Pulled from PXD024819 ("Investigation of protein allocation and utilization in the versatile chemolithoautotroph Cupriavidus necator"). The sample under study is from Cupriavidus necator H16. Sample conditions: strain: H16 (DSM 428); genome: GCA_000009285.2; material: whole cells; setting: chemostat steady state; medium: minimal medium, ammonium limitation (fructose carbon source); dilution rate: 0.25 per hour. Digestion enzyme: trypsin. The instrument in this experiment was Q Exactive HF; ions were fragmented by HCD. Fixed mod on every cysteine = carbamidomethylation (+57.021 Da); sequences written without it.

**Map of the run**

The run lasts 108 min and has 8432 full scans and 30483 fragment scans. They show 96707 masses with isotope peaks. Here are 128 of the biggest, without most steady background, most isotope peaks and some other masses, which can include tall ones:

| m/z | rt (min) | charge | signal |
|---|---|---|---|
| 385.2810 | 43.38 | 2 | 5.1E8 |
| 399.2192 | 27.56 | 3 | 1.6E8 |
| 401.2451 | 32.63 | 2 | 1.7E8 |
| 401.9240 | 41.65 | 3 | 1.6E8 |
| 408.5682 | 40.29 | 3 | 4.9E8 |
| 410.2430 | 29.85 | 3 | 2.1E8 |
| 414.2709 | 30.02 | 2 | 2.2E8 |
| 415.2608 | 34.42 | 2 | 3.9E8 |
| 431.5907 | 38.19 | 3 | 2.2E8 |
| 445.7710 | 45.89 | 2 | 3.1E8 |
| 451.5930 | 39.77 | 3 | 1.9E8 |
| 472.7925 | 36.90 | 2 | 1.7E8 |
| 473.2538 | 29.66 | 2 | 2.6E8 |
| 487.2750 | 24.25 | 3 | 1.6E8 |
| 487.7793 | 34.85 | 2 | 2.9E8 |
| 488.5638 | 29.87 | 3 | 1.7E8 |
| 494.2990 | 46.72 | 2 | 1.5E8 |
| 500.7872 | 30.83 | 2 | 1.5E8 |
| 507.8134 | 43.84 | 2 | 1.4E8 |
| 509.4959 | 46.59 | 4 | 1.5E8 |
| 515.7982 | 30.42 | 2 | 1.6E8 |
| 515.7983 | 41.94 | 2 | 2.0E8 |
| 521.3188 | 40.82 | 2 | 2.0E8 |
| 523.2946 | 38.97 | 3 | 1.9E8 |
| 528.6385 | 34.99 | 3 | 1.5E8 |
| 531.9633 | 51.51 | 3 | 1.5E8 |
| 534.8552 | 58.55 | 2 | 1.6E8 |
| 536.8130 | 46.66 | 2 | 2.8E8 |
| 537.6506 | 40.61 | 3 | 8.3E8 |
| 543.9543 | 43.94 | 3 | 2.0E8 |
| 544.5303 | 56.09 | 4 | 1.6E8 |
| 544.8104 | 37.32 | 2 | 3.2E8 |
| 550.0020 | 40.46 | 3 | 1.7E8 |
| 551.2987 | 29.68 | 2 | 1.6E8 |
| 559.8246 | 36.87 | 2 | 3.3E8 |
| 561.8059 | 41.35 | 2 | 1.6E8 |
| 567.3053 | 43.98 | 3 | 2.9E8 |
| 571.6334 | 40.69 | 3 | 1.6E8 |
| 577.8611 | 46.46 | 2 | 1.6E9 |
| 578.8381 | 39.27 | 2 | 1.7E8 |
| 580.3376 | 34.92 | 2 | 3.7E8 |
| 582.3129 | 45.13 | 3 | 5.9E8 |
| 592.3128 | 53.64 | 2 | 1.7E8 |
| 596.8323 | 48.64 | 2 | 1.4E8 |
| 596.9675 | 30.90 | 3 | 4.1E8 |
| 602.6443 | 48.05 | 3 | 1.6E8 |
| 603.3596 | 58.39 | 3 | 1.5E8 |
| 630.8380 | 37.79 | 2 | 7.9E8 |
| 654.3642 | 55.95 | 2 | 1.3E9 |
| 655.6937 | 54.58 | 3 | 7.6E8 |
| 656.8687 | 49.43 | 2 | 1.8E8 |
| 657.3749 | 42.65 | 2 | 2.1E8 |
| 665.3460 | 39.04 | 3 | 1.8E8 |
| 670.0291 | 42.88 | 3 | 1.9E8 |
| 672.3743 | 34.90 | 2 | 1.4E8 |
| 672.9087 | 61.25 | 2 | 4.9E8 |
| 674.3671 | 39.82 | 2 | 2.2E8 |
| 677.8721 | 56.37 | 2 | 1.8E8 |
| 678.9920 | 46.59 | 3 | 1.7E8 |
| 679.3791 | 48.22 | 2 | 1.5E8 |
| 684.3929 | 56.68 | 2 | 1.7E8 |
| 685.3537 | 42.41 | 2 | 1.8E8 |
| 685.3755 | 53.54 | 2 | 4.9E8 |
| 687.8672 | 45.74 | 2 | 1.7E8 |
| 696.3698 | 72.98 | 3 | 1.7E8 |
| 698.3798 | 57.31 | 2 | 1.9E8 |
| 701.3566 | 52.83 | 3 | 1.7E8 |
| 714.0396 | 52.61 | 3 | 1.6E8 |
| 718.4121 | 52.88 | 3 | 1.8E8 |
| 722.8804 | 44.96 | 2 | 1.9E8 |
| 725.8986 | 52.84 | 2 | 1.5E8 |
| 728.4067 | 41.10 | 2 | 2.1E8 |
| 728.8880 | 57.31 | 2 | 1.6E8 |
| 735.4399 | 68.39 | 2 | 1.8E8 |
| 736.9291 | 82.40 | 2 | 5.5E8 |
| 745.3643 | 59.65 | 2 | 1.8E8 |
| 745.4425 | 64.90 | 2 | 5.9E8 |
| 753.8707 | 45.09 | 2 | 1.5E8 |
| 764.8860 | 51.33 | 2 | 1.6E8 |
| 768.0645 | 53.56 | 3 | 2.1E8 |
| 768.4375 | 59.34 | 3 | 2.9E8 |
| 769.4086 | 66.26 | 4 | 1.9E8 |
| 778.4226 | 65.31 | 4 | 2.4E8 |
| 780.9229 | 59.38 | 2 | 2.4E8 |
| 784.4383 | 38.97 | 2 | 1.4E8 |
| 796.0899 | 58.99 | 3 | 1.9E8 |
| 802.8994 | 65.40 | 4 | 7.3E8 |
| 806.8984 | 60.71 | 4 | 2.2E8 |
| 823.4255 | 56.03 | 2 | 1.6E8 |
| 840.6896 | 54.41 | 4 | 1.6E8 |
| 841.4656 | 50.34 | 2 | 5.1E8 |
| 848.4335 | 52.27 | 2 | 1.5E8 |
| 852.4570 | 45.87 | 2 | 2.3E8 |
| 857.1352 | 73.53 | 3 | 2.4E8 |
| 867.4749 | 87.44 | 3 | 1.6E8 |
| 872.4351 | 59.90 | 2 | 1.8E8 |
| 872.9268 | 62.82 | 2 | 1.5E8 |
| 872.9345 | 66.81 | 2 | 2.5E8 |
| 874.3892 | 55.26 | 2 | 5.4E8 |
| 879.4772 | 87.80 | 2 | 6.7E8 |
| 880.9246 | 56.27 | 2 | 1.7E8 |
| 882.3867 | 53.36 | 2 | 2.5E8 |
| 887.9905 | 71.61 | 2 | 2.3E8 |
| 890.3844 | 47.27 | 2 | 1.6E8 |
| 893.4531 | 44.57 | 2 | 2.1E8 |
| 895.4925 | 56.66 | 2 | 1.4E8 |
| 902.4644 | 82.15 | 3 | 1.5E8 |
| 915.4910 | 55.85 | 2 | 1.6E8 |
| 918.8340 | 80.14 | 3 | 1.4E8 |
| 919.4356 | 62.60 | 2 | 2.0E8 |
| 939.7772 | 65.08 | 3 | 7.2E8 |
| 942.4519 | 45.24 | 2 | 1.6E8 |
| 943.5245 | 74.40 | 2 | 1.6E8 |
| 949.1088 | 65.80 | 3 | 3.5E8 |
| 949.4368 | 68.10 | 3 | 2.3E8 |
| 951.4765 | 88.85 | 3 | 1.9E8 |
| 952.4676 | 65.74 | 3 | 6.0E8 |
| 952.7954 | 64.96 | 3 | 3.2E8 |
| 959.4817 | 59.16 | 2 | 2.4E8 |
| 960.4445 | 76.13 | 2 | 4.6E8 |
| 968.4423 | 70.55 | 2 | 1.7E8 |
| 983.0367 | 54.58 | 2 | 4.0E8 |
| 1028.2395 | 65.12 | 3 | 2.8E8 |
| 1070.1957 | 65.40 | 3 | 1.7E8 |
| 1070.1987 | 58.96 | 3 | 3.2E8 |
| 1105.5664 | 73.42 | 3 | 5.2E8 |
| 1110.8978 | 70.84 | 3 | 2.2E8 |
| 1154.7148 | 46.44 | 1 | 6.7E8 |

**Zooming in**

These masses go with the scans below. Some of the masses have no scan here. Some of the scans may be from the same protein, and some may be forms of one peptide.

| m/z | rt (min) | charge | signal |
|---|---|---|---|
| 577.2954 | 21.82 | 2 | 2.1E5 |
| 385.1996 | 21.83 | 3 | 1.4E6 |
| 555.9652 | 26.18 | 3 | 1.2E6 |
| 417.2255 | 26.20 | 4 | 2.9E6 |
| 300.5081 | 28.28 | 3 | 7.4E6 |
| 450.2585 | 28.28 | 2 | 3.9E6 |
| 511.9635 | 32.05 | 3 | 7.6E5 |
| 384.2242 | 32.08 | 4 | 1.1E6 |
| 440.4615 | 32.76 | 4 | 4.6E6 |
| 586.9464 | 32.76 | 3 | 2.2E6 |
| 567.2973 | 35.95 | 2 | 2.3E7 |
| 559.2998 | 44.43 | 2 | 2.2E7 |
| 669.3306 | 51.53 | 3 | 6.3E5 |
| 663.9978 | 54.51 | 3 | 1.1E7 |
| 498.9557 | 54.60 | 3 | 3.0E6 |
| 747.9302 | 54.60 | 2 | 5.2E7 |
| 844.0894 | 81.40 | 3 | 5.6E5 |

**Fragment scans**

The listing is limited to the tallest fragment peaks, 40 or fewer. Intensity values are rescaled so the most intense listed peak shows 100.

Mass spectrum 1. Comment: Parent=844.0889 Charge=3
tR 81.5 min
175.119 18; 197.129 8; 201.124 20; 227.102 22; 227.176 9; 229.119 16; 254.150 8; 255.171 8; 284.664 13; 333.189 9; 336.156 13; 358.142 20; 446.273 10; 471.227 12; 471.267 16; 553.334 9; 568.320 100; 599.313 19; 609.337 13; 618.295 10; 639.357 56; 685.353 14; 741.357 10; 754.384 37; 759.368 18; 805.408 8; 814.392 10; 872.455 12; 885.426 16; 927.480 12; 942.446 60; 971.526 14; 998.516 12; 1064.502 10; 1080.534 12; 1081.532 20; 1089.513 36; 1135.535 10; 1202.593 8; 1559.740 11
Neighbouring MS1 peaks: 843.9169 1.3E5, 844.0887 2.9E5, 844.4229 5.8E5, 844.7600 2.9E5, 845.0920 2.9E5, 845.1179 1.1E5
Fragment assignments: 175.119 = y1 | 471.267 = y4 | 568.320 = y5 | 284.664 = y5^2 | 639.357 = y6 | 754.384 = y7 | 885.426 = y8 | 942.446 = y9 | 1089.513 = y10 | 1202.593 = y11 | 1559.740 = y14 | 336.156 = b3 | 759.368 = b6 | 872.455 = b7 | 971.526 = b8 | 741.357 = b6-18 | 197.129 = int VP | 227.102 = int PE | 227.176 = int LI | 358.142 = int PEM | 471.227 = int PEML | 618.295 = int PEMLF
Candidates, best first:
1. TAYFYLIVPEMLFGMDAPPAQR | very strong

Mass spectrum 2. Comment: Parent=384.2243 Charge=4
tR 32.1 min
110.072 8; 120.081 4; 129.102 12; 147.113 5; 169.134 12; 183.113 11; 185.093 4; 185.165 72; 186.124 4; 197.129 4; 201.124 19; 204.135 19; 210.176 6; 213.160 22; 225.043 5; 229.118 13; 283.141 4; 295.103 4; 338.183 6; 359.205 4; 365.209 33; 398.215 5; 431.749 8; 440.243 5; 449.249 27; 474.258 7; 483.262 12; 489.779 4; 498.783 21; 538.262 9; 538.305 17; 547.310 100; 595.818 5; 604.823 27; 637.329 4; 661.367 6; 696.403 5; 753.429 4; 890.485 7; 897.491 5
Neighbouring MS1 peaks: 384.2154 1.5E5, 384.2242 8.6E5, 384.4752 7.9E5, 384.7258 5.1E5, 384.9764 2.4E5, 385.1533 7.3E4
Fragment assignments: 147.113 = y1 | 204.135 = y2 | 398.215 = y4 | 897.491 = y8 | 449.249 = y8^2 | 498.783 = y9^2 | 547.310 = y10^2 | 365.209 = y10^3 | 604.823 = y11^2 | 661.367 = y12^2 | 213.160 = b2 | 129.102 = y1-18 | 186.124 = y2-18 | 440.243 = y8-18^2 | 489.779 = y9-18^2 | 538.305 = y10-18^2 | 595.818 = y11-18^2 | 185.165 = a2 | 169.134 = int PV-28 | 183.113 = int VT-18 | 197.129 = int PV | 201.124 = int VT | 229.118 = int ID | 696.403 = int PVTRIE | 110.072 = immonium H
Candidates, best first:
1. LVIDPVTRIEGHGK | very strong

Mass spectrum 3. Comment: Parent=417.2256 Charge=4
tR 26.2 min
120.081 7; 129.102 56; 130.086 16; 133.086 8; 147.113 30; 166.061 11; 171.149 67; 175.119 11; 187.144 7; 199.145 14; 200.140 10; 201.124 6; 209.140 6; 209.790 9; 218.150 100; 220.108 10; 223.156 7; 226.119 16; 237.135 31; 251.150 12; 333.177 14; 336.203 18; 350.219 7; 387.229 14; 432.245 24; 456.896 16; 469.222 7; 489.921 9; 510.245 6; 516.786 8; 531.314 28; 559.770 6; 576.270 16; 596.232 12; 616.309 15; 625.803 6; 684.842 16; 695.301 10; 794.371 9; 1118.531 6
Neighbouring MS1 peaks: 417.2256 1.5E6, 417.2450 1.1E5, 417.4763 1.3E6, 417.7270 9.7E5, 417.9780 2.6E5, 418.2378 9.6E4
Fragment assignments: 147.113 = y1 | 218.150 = y2 | 333.177 = y3 | 432.245 = y4 | 531.314 = y5 | 387.229 = y7^2 | 1118.531 = y10 | 559.770 = y10^2 | 616.309 = y11^2 | 684.842 = y12^2 | 456.896 = y12^3 | 489.921 = y13^3 | 199.145 = b2 | 129.102 = y1-18 | 130.086 = y1-17 | 200.140 = y2-18 | 201.124 = y2-17 | 171.149 = a2 | 209.140 = int VH-28 | 223.156 = int HL-28 | 237.135 = int VH | 251.150 = int HL | 336.203 = int VVH | 350.219 = int VHL
Candidates, best first:
1. VVVHLDDDNKVVDAK | very strong

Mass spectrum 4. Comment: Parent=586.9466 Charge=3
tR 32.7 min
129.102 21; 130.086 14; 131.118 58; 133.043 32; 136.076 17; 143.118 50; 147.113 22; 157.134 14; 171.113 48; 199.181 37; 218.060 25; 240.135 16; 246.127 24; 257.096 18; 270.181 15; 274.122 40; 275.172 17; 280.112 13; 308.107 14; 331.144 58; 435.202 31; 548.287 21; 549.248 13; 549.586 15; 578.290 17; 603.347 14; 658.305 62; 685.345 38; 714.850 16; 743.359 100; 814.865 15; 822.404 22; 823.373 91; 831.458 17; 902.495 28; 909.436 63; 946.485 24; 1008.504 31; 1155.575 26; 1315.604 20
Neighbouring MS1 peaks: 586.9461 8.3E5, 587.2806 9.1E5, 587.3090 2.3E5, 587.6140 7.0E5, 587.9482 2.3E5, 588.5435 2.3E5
Fragment assignments: 147.113 = y1 | 275.172 = y3 | 435.202 = y4 | 548.287 = y5 | 685.345 = y6 | 822.404 = y7 | 909.436 = y8 | 1008.504 = y9 | 1155.575 = y10 | 578.290 = y10^2 | 1315.604 = y11 | 658.305 = y11^2 | 714.850 = y12^2 | 743.359 = y13^2 | 823.373 = y14^2 | 549.248 = y14^3 | 274.122 = b2 | 331.144 = b3 | 129.102 = y1-18 | 130.086 = y1-17 | 814.865 = y14-17^2 | 246.127 = a2 | 143.118 = int GI-28 | 171.113 = int GI | 218.060 = int CG | 280.112 = int CF-28 | 308.107 = int CF | 133.043 = immonium C(cam) | 549.586 = y14^3 iso1
Candidates, best first:
1. ICGICFVSHHLCGAK | very strong

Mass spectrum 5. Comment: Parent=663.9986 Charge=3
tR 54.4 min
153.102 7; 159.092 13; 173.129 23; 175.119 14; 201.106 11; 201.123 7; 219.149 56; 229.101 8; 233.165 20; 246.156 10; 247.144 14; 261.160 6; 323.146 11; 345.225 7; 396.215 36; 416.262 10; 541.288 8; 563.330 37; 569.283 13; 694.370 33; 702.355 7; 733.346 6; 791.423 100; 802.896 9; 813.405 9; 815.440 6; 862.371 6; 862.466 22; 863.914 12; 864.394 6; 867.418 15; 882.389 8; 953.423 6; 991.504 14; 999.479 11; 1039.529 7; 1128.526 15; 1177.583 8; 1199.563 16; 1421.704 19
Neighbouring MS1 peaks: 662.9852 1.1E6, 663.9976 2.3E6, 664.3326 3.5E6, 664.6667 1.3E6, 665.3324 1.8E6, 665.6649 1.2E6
Fragment assignments: 175.119 = y1 | 416.262 = y3 | 563.330 = y4 | 694.370 = y5 | 791.423 = y6 | 396.215 = y6^2 | 862.466 = y7 | 991.504 = y8 | 1177.583 = y9 | 1421.704 = y11 | 247.144 = b2 | 569.283 = b5 | 813.405 = b7 | 999.479 = b8 | 1128.526 = b9 | 1199.563 = b10 | 702.355 = y11-18^2 | 863.914 = y14-17^2 | 219.149 = a2 | 541.288 = a5 | 201.106 = int PM-28 | 229.101 = int PM | 233.165 = int FL-28 | 261.160 = int FL | 323.146 = int QGH | 159.092 = immonium W
Candidates, best first:
1. FVQGHPFWEAPMFLQR | very strong

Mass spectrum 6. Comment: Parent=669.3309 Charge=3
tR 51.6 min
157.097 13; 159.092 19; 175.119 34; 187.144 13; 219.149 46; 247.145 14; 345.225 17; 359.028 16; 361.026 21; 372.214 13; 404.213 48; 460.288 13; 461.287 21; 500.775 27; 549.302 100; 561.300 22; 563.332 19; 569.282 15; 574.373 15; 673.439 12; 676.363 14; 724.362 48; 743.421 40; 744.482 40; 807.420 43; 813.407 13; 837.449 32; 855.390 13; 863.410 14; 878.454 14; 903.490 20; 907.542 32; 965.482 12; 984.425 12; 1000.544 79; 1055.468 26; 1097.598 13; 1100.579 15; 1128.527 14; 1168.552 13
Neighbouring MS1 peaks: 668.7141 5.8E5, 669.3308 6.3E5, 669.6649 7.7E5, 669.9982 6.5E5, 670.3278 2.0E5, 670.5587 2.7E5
Compared with scan 5, this peptide measures about 16.00 Da heavier. Recurring here: that scan's b2, b5, b7, b9, y1 and y4. Moved by the same mass, divided by the ion's charge: scan 5's y6 to 807.420, y6^2 to 404.213, y7 to 878.454.
Fragment assignments: 175.119 = y1 | 563.332 = y4 | 807.420 = y6 | 404.213 = y6^2 | 878.454 = y7 | 247.145 = b2 | 569.282 = b5 | 813.407 = b7 | 1128.527 = b9 | 743.421 = y6-64 | 372.214 = y6-64^2 | 219.149 = a2 | 159.092 = immonium W
Candidates, best first:
1. FVQGHPFWEAPM[+15.9949]FLQR | strong
Further peaks fit a co-eluting peptide: KYEDYGVEAIIYTDIGR, 3+, precursor 669.00. Ions: 345.225 = y3 | 561.300 = y5 | 724.362 = y6 | 837.449 = y7 | 855.390 = b7 | 1055.468 = b9 | 1168.552 = b10

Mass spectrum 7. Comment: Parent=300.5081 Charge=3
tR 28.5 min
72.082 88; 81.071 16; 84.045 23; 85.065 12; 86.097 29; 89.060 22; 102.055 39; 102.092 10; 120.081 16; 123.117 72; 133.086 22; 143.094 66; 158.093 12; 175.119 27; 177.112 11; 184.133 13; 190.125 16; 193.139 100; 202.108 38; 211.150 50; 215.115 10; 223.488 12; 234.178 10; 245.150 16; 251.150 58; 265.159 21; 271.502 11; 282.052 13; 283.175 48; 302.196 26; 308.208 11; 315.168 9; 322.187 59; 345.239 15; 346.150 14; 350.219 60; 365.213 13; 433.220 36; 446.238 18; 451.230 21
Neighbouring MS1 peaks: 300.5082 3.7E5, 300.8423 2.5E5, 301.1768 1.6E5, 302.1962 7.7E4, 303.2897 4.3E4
Fragment assignments: 175.119 = y1 | 322.187 = y2 | 451.230 = y3 | 251.150 = b2 | 350.219 = b3 | 158.093 = y1-17 | 433.220 = y3-18 | 72.082 = immonium V | 84.045 = immonium E-18 | 86.097 = immonium L/I | 102.055 = immonium E | 120.081 = immonium F
Candidates, best first:
1. LHVVEFR | very strong

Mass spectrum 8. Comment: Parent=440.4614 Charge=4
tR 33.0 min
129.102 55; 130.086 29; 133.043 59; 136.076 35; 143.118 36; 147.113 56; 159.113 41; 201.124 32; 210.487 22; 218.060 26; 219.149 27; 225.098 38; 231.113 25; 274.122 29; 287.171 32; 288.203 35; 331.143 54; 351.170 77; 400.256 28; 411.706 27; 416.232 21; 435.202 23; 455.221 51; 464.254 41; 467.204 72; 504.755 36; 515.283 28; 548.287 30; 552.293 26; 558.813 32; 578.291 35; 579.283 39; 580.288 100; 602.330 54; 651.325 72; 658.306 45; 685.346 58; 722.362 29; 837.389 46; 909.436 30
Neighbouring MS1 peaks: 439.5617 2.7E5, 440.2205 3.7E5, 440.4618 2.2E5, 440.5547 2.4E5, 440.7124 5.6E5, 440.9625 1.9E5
Same neutral mass as scan 4, in a different charge state and at about the same time. Shared peaks include scan 4's b3, y1, y4, y5, y6, y8, y10^2 and y11^2.
Fragment assignments: 147.113 = y1 | 435.202 = y4 | 548.287 = y5 | 685.346 = y6 | 411.706 = y7^2 | 909.436 = y8 | 455.221 = y8^2 | 504.755 = y9^2 | 578.291 = y10^2 | 658.306 = y11^2 | 274.122 = b2 | 331.143 = b3 | 129.102 = y1-18 | 130.086 = y1-17 | 201.124 = y2-17 | 133.043 = immonium C(cam)
Candidates, best first:
1. ICGICFVSHHLCGAK | very strong

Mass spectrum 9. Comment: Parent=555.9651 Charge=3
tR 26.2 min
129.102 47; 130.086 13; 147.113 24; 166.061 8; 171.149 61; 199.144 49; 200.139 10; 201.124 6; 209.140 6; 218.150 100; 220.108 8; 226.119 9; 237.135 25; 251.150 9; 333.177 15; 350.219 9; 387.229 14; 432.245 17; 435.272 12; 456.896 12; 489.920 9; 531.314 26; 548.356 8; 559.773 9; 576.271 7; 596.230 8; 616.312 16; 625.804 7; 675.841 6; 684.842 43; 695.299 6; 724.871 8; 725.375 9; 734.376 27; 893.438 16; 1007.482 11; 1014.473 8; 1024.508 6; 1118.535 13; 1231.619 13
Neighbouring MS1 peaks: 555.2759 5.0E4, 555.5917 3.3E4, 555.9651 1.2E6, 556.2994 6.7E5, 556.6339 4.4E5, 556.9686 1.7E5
The same neutral mass as scan 3, in a different charge state and at about the same time. The peaks in common include scan 3's y5, y7^2, y10, y10^2, y11^2, y12^2, y12^3 and y13^3.
Fragment assignments: 147.113 = y1 | 218.150 = y2 | 333.177 = y3 | 432.245 = y4 | 531.314 = y5 | 387.229 = y7^2 | 1118.535 = y10 | 559.773 = y10^2 | 1231.619 = y11 | 616.312 = y11^2 | 684.842 = y12^2 | 456.896 = y12^3 | 734.376 = y13^2 | 489.920 = y13^3 | 199.144 = b2 | 435.272 = b4 | 548.356 = b5 | 893.438 = b8 | 1007.482 = b9 | 724.871 = b13^2 | 129.102 = y1-18 | 130.086 = y1-17 | 200.139 = y2-18 | 201.124 = y2-17 | 675.841 = y12-18^2 | 725.375 = y13-18^2 | 171.149 = a2 | 209.140 = int VH-28 | 237.135 = int VH | 251.150 = int HL | 350.219 = int VHL
Candidates, best first:
1. VVVHLDDDNKVVDAK | very strong

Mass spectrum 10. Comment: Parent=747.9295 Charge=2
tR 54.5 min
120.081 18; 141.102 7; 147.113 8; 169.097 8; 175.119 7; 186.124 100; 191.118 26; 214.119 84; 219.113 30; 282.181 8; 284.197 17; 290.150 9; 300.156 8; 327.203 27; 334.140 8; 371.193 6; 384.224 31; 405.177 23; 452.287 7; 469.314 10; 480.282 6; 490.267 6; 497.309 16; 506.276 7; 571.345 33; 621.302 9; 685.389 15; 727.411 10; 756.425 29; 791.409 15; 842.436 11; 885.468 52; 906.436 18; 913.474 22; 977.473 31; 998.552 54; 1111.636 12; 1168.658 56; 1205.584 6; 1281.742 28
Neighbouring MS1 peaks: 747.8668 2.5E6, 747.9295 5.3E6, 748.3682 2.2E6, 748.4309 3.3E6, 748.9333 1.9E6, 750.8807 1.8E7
Fragment assignments: 147.113 = y1 | 571.345 = y5 | 685.389 = y6 | 756.425 = y7 | 885.468 = y8 | 998.552 = y9 | 1111.636 = y10 | 1168.658 = y11 | 1281.742 = y12 | 214.119 = b2 | 327.203 = b3 | 384.224 = b4 | 497.309 = b5 | 480.282 = b5-17 | 186.124 = a2 | 469.314 = a5 | 284.197 = int LGL
Candidates, best first:
1. NVLGLIEANPDLVK | very strong

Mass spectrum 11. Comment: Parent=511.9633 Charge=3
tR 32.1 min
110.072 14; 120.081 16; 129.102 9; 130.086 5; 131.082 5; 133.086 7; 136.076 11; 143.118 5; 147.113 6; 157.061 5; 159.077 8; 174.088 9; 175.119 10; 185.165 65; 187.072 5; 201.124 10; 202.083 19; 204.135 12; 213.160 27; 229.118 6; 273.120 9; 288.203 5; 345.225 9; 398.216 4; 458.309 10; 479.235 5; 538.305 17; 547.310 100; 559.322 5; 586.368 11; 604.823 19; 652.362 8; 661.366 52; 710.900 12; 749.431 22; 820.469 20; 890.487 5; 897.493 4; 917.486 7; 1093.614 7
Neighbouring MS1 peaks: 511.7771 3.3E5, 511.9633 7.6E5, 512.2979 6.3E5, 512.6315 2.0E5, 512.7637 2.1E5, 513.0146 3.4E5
Same neutral mass as scan 2, in a different charge state and at about the same time. Recurring here: scan 2's b2, y1, y2, y4, y8, y10^2, y11^2 and y12^2.
Fragment assignments: 147.113 = y1 | 204.135 = y2 | 398.216 = y4 | 897.493 = y8 | 1093.614 = y10 | 547.310 = y10^2 | 604.823 = y11^2 | 661.366 = y12^2 | 710.900 = y13^2 | 213.160 = b2 | 129.102 = y1-18 | 130.086 = y1-17 | 538.305 = y10-18^2 | 652.362 = y12-18^2 | 185.165 = a2 | 159.077 = int EG-28 | 187.072 = int EG | 201.124 = int VT | 229.118 = int ID | 110.072 = immonium H
Candidates, best first:
1. LVIDPVTRIEGHGK | very strong

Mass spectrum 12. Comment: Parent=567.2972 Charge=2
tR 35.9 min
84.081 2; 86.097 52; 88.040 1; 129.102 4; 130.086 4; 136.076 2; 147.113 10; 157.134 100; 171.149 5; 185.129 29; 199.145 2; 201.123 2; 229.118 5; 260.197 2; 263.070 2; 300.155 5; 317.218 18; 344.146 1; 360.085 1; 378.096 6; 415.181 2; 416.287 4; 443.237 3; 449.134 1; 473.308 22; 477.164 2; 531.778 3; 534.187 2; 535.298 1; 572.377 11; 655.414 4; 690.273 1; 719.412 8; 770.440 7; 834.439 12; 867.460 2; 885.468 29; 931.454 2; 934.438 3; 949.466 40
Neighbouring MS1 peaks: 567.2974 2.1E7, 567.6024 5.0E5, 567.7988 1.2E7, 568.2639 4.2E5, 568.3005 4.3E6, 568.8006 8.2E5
Fragment assignments: 147.113 = y1 | 260.197 = y2 | 317.218 = y3 | 416.287 = y4 | 473.308 = y5 | 572.377 = y6 | 719.412 = y7 | 834.439 = y8 | 949.466 = y9 | 531.778 = y10^2 | 185.129 = b2 | 300.155 = b3 | 415.181 = b4 | 129.102 = y1-18 | 130.086 = y1-17 | 655.414 = y7-64 | 770.440 = y8-64 | 885.468 = y9-64 | 931.454 = y9-18 | 157.134 = a2 | 535.298 = precursor-64^2 | 201.123 = int LD-28 | 229.118 = int LD | 263.070 = int DM[+15.9949] | 344.146 = int LDD | 378.096 = int DDM[+15.9949] | 477.164 = int DDM[+15.9949]V | 84.081 = immonium K-17 | 86.097 = immonium L/I | 88.040 = immonium D
Candidates, best first:
1. ALDDM[+15.9949]VGVGLK | very strong

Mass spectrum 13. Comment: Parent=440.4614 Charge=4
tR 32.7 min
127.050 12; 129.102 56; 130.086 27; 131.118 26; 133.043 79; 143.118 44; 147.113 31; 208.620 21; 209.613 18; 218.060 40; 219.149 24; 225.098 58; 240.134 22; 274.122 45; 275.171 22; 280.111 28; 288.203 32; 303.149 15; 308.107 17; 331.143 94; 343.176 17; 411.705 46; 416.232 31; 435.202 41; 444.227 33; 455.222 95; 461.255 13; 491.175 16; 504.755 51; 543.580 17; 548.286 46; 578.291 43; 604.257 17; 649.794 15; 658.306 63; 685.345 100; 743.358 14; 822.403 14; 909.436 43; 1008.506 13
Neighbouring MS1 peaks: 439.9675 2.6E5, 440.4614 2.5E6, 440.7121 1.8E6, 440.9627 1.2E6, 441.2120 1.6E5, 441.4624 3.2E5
The same precursor as scan 8 and at about the same time. Shared peaks include that scan's y5, y6, y7^2, y8, y8^2, y9^2, y10^2 and y11^2.
Fragment assignments: 147.113 = y1 | 275.171 = y3 | 435.202 = y4 | 548.286 = y5 | 685.345 = y6 | 343.176 = y6^2 | 822.403 = y7 | 411.705 = y7^2 | 909.436 = y8 | 455.222 = y8^2 | 1008.506 = y9 | 504.755 = y9^2 | 578.291 = y10^2 | 658.306 = y11^2 | 743.358 = y13^2 | 274.122 = b2 | 331.143 = b3 | 444.227 = b4 | 604.257 = b5 | 129.102 = y1-18 | 130.086 = y1-17 | 649.794 = y11-17^2 | 303.149 = a3 | 416.232 = a4 | 218.060 = int CG | 225.098 = int SH | 280.111 = int CF-28 | 308.107 = int CF | 491.175 = int CGIC | 133.043 = immonium C(cam)
Candidates, best first:
1. ICGICFVSHHLCGAK | very strong

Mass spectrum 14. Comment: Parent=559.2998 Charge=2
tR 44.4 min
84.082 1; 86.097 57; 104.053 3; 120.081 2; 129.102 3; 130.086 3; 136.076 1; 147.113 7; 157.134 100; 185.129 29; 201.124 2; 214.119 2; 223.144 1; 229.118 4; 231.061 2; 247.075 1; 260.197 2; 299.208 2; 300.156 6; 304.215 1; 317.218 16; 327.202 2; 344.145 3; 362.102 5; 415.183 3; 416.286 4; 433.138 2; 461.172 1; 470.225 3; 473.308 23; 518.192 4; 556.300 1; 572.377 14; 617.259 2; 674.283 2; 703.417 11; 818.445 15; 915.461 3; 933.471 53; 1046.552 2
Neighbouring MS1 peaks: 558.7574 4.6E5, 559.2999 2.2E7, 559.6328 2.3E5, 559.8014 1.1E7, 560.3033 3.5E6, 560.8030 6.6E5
Relative to scan 12, this peptide measures about 15.99 Da lighter. Recurring here: scan 12's b3, b4, y1, y2, y3, y4, y5 and y6. Shifted by that mass: scan 12's y7 to 703.417, y8 to 818.445, y9 to 933.471.
Fragment assignments: 147.113 = y1 | 260.197 = y2 | 317.218 = y3 | 416.286 = y4 | 473.308 = y5 | 572.377 = y6 | 703.417 = y7 | 818.445 = y8 | 933.471 = y9 | 1046.552 = y10 | 185.129 = b2 | 300.156 = b3 | 415.183 = b4 | 129.102 = y1-18 | 130.086 = y1-17 | 299.208 = y3-18 | 915.461 = y9-18 | 157.134 = a2 | 201.124 = int LD-28 | 214.119 = int GVG | 229.118 = int LD | 231.061 = int DD | 247.075 = int DM | 327.202 = int GVGL | 344.145 = int LDD | 362.102 = int DDM | 461.172 = int DDMV | 84.082 = immonium K-17 | 86.097 = immonium L/I | 104.053 = immonium M
Candidates, best first:
1. ALDDMVGVGLK | very strong

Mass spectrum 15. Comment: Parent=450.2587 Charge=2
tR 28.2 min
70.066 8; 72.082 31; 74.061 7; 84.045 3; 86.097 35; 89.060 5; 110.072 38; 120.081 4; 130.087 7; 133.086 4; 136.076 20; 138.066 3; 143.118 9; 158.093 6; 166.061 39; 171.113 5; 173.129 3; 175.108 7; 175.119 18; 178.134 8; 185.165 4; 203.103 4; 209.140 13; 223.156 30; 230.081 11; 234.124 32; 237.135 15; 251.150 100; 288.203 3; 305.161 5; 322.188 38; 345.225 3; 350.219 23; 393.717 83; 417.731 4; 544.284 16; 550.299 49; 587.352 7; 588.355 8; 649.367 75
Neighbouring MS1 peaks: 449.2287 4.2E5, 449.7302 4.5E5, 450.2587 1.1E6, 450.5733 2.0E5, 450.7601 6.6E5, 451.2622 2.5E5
Same neutral mass as scan 7, at another charge and at about the same time. The peaks in common include scan 7's b2, b3, y1 and y2.
Fragment assignments: 175.119 = y1 | 322.188 = y2 | 550.299 = y4 | 649.367 = y5 | 393.717 = y6^2 | 251.150 = b2 | 350.219 = b3 | 158.093 = y1-17 | 305.161 = y2-17 | 223.156 = a2 | 209.140 = int HV-28 | 237.135 = int HV | 72.082 = immonium V | 84.045 = immonium E-18 | 86.097 = immonium L/I | 110.072 = immonium H | 120.081 = immonium F
Candidates, best first:
1. LHVVEFR | very strong

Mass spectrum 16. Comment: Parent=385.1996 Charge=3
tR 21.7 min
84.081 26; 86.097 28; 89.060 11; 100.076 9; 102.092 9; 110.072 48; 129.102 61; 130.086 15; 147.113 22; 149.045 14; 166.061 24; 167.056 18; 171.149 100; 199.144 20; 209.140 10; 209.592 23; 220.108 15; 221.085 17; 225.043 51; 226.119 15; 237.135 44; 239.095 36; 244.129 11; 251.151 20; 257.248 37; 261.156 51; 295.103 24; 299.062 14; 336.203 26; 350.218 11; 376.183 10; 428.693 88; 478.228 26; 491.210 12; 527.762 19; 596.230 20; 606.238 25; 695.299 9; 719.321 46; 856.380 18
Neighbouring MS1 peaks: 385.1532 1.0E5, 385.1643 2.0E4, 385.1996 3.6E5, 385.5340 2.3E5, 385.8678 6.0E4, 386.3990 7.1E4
Relative to scan 3, this peptide measures about 512.30 Da lighter. Recurring here: that scan's b2 and y1. Shifted by that mass, divided by the ion's charge: that scan's y10 to 606.238 (y5 here), y12^2 to 428.693 (y7^2 here).
Fragment assignments: 147.113 = y1 | 261.156 = y2 | 376.183 = y3 | 491.210 = y4 | 606.238 = y5 | 719.321 = y6 | 856.380 = y7 | 428.693 = y7^2 | 478.228 = y8^2 | 527.762 = y9^2 | 199.144 = b2 | 129.102 = y1-18 | 130.086 = y1-17 | 244.129 = y2-17 | 171.149 = a2 | 209.140 = int VH-28 | 237.135 = int VH | 251.151 = int HL | 336.203 = int VVH | 350.218 = int VHL | 84.081 = immonium K-17 | 86.097 = immonium L/I | 110.072 = immonium H
Candidates, best first:
1. VVVHLDDDNK | very strong

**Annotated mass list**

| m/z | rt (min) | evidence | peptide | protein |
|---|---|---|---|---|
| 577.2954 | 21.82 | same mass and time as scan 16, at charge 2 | VVVHLDDDNK | hoxH |
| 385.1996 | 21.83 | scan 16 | VVVHLDDDNK | hoxH |
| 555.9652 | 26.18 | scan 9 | VVVHLDDDNKVVDAK | hoxH |
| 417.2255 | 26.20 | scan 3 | VVVHLDDDNKVVDAK | hoxH |
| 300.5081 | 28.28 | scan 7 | LHVVEFR | hoxH |
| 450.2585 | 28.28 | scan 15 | LHVVEFR | hoxH |
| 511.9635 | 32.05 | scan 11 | LVIDPVTRIEGHGK | hoxH |
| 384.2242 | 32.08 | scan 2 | LVIDPVTRIEGHGK | hoxH |
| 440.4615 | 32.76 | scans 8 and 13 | ICGICFVSHHLCGAK | hoxH |
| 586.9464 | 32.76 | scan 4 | ICGICFVSHHLCGAK | hoxH |
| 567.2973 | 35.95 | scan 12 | ALDDM[+15.9949]VGVGLK | hoxH |
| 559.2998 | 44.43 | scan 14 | ALDDMVGVGLK | hoxH |
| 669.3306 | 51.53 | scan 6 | FVQGHPFWEAPM[+15.9949]FLQR | hoxH |
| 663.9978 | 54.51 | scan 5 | FVQGHPFWEAPMFLQR | hoxH |
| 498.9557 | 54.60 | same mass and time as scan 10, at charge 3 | NVLGLIEANPDLVK | hoxH |
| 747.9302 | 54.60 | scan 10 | NVLGLIEANPDLVK | hoxH |
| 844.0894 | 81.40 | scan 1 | TAYFYLIVPEMLFGMDAPPAQR | hoxH |

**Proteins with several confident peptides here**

- Scans 1, 2, 3, 4, 5, 6, 7, 8, 9, 10, 11, 12, 13, 14, 15 and 16: 9 peptides of NAD-reducing hydrogenase HoxS subunit beta (hoxH, P22320). These scans cover residues 5-40, 45-86 and 113-148 of its 488 residues.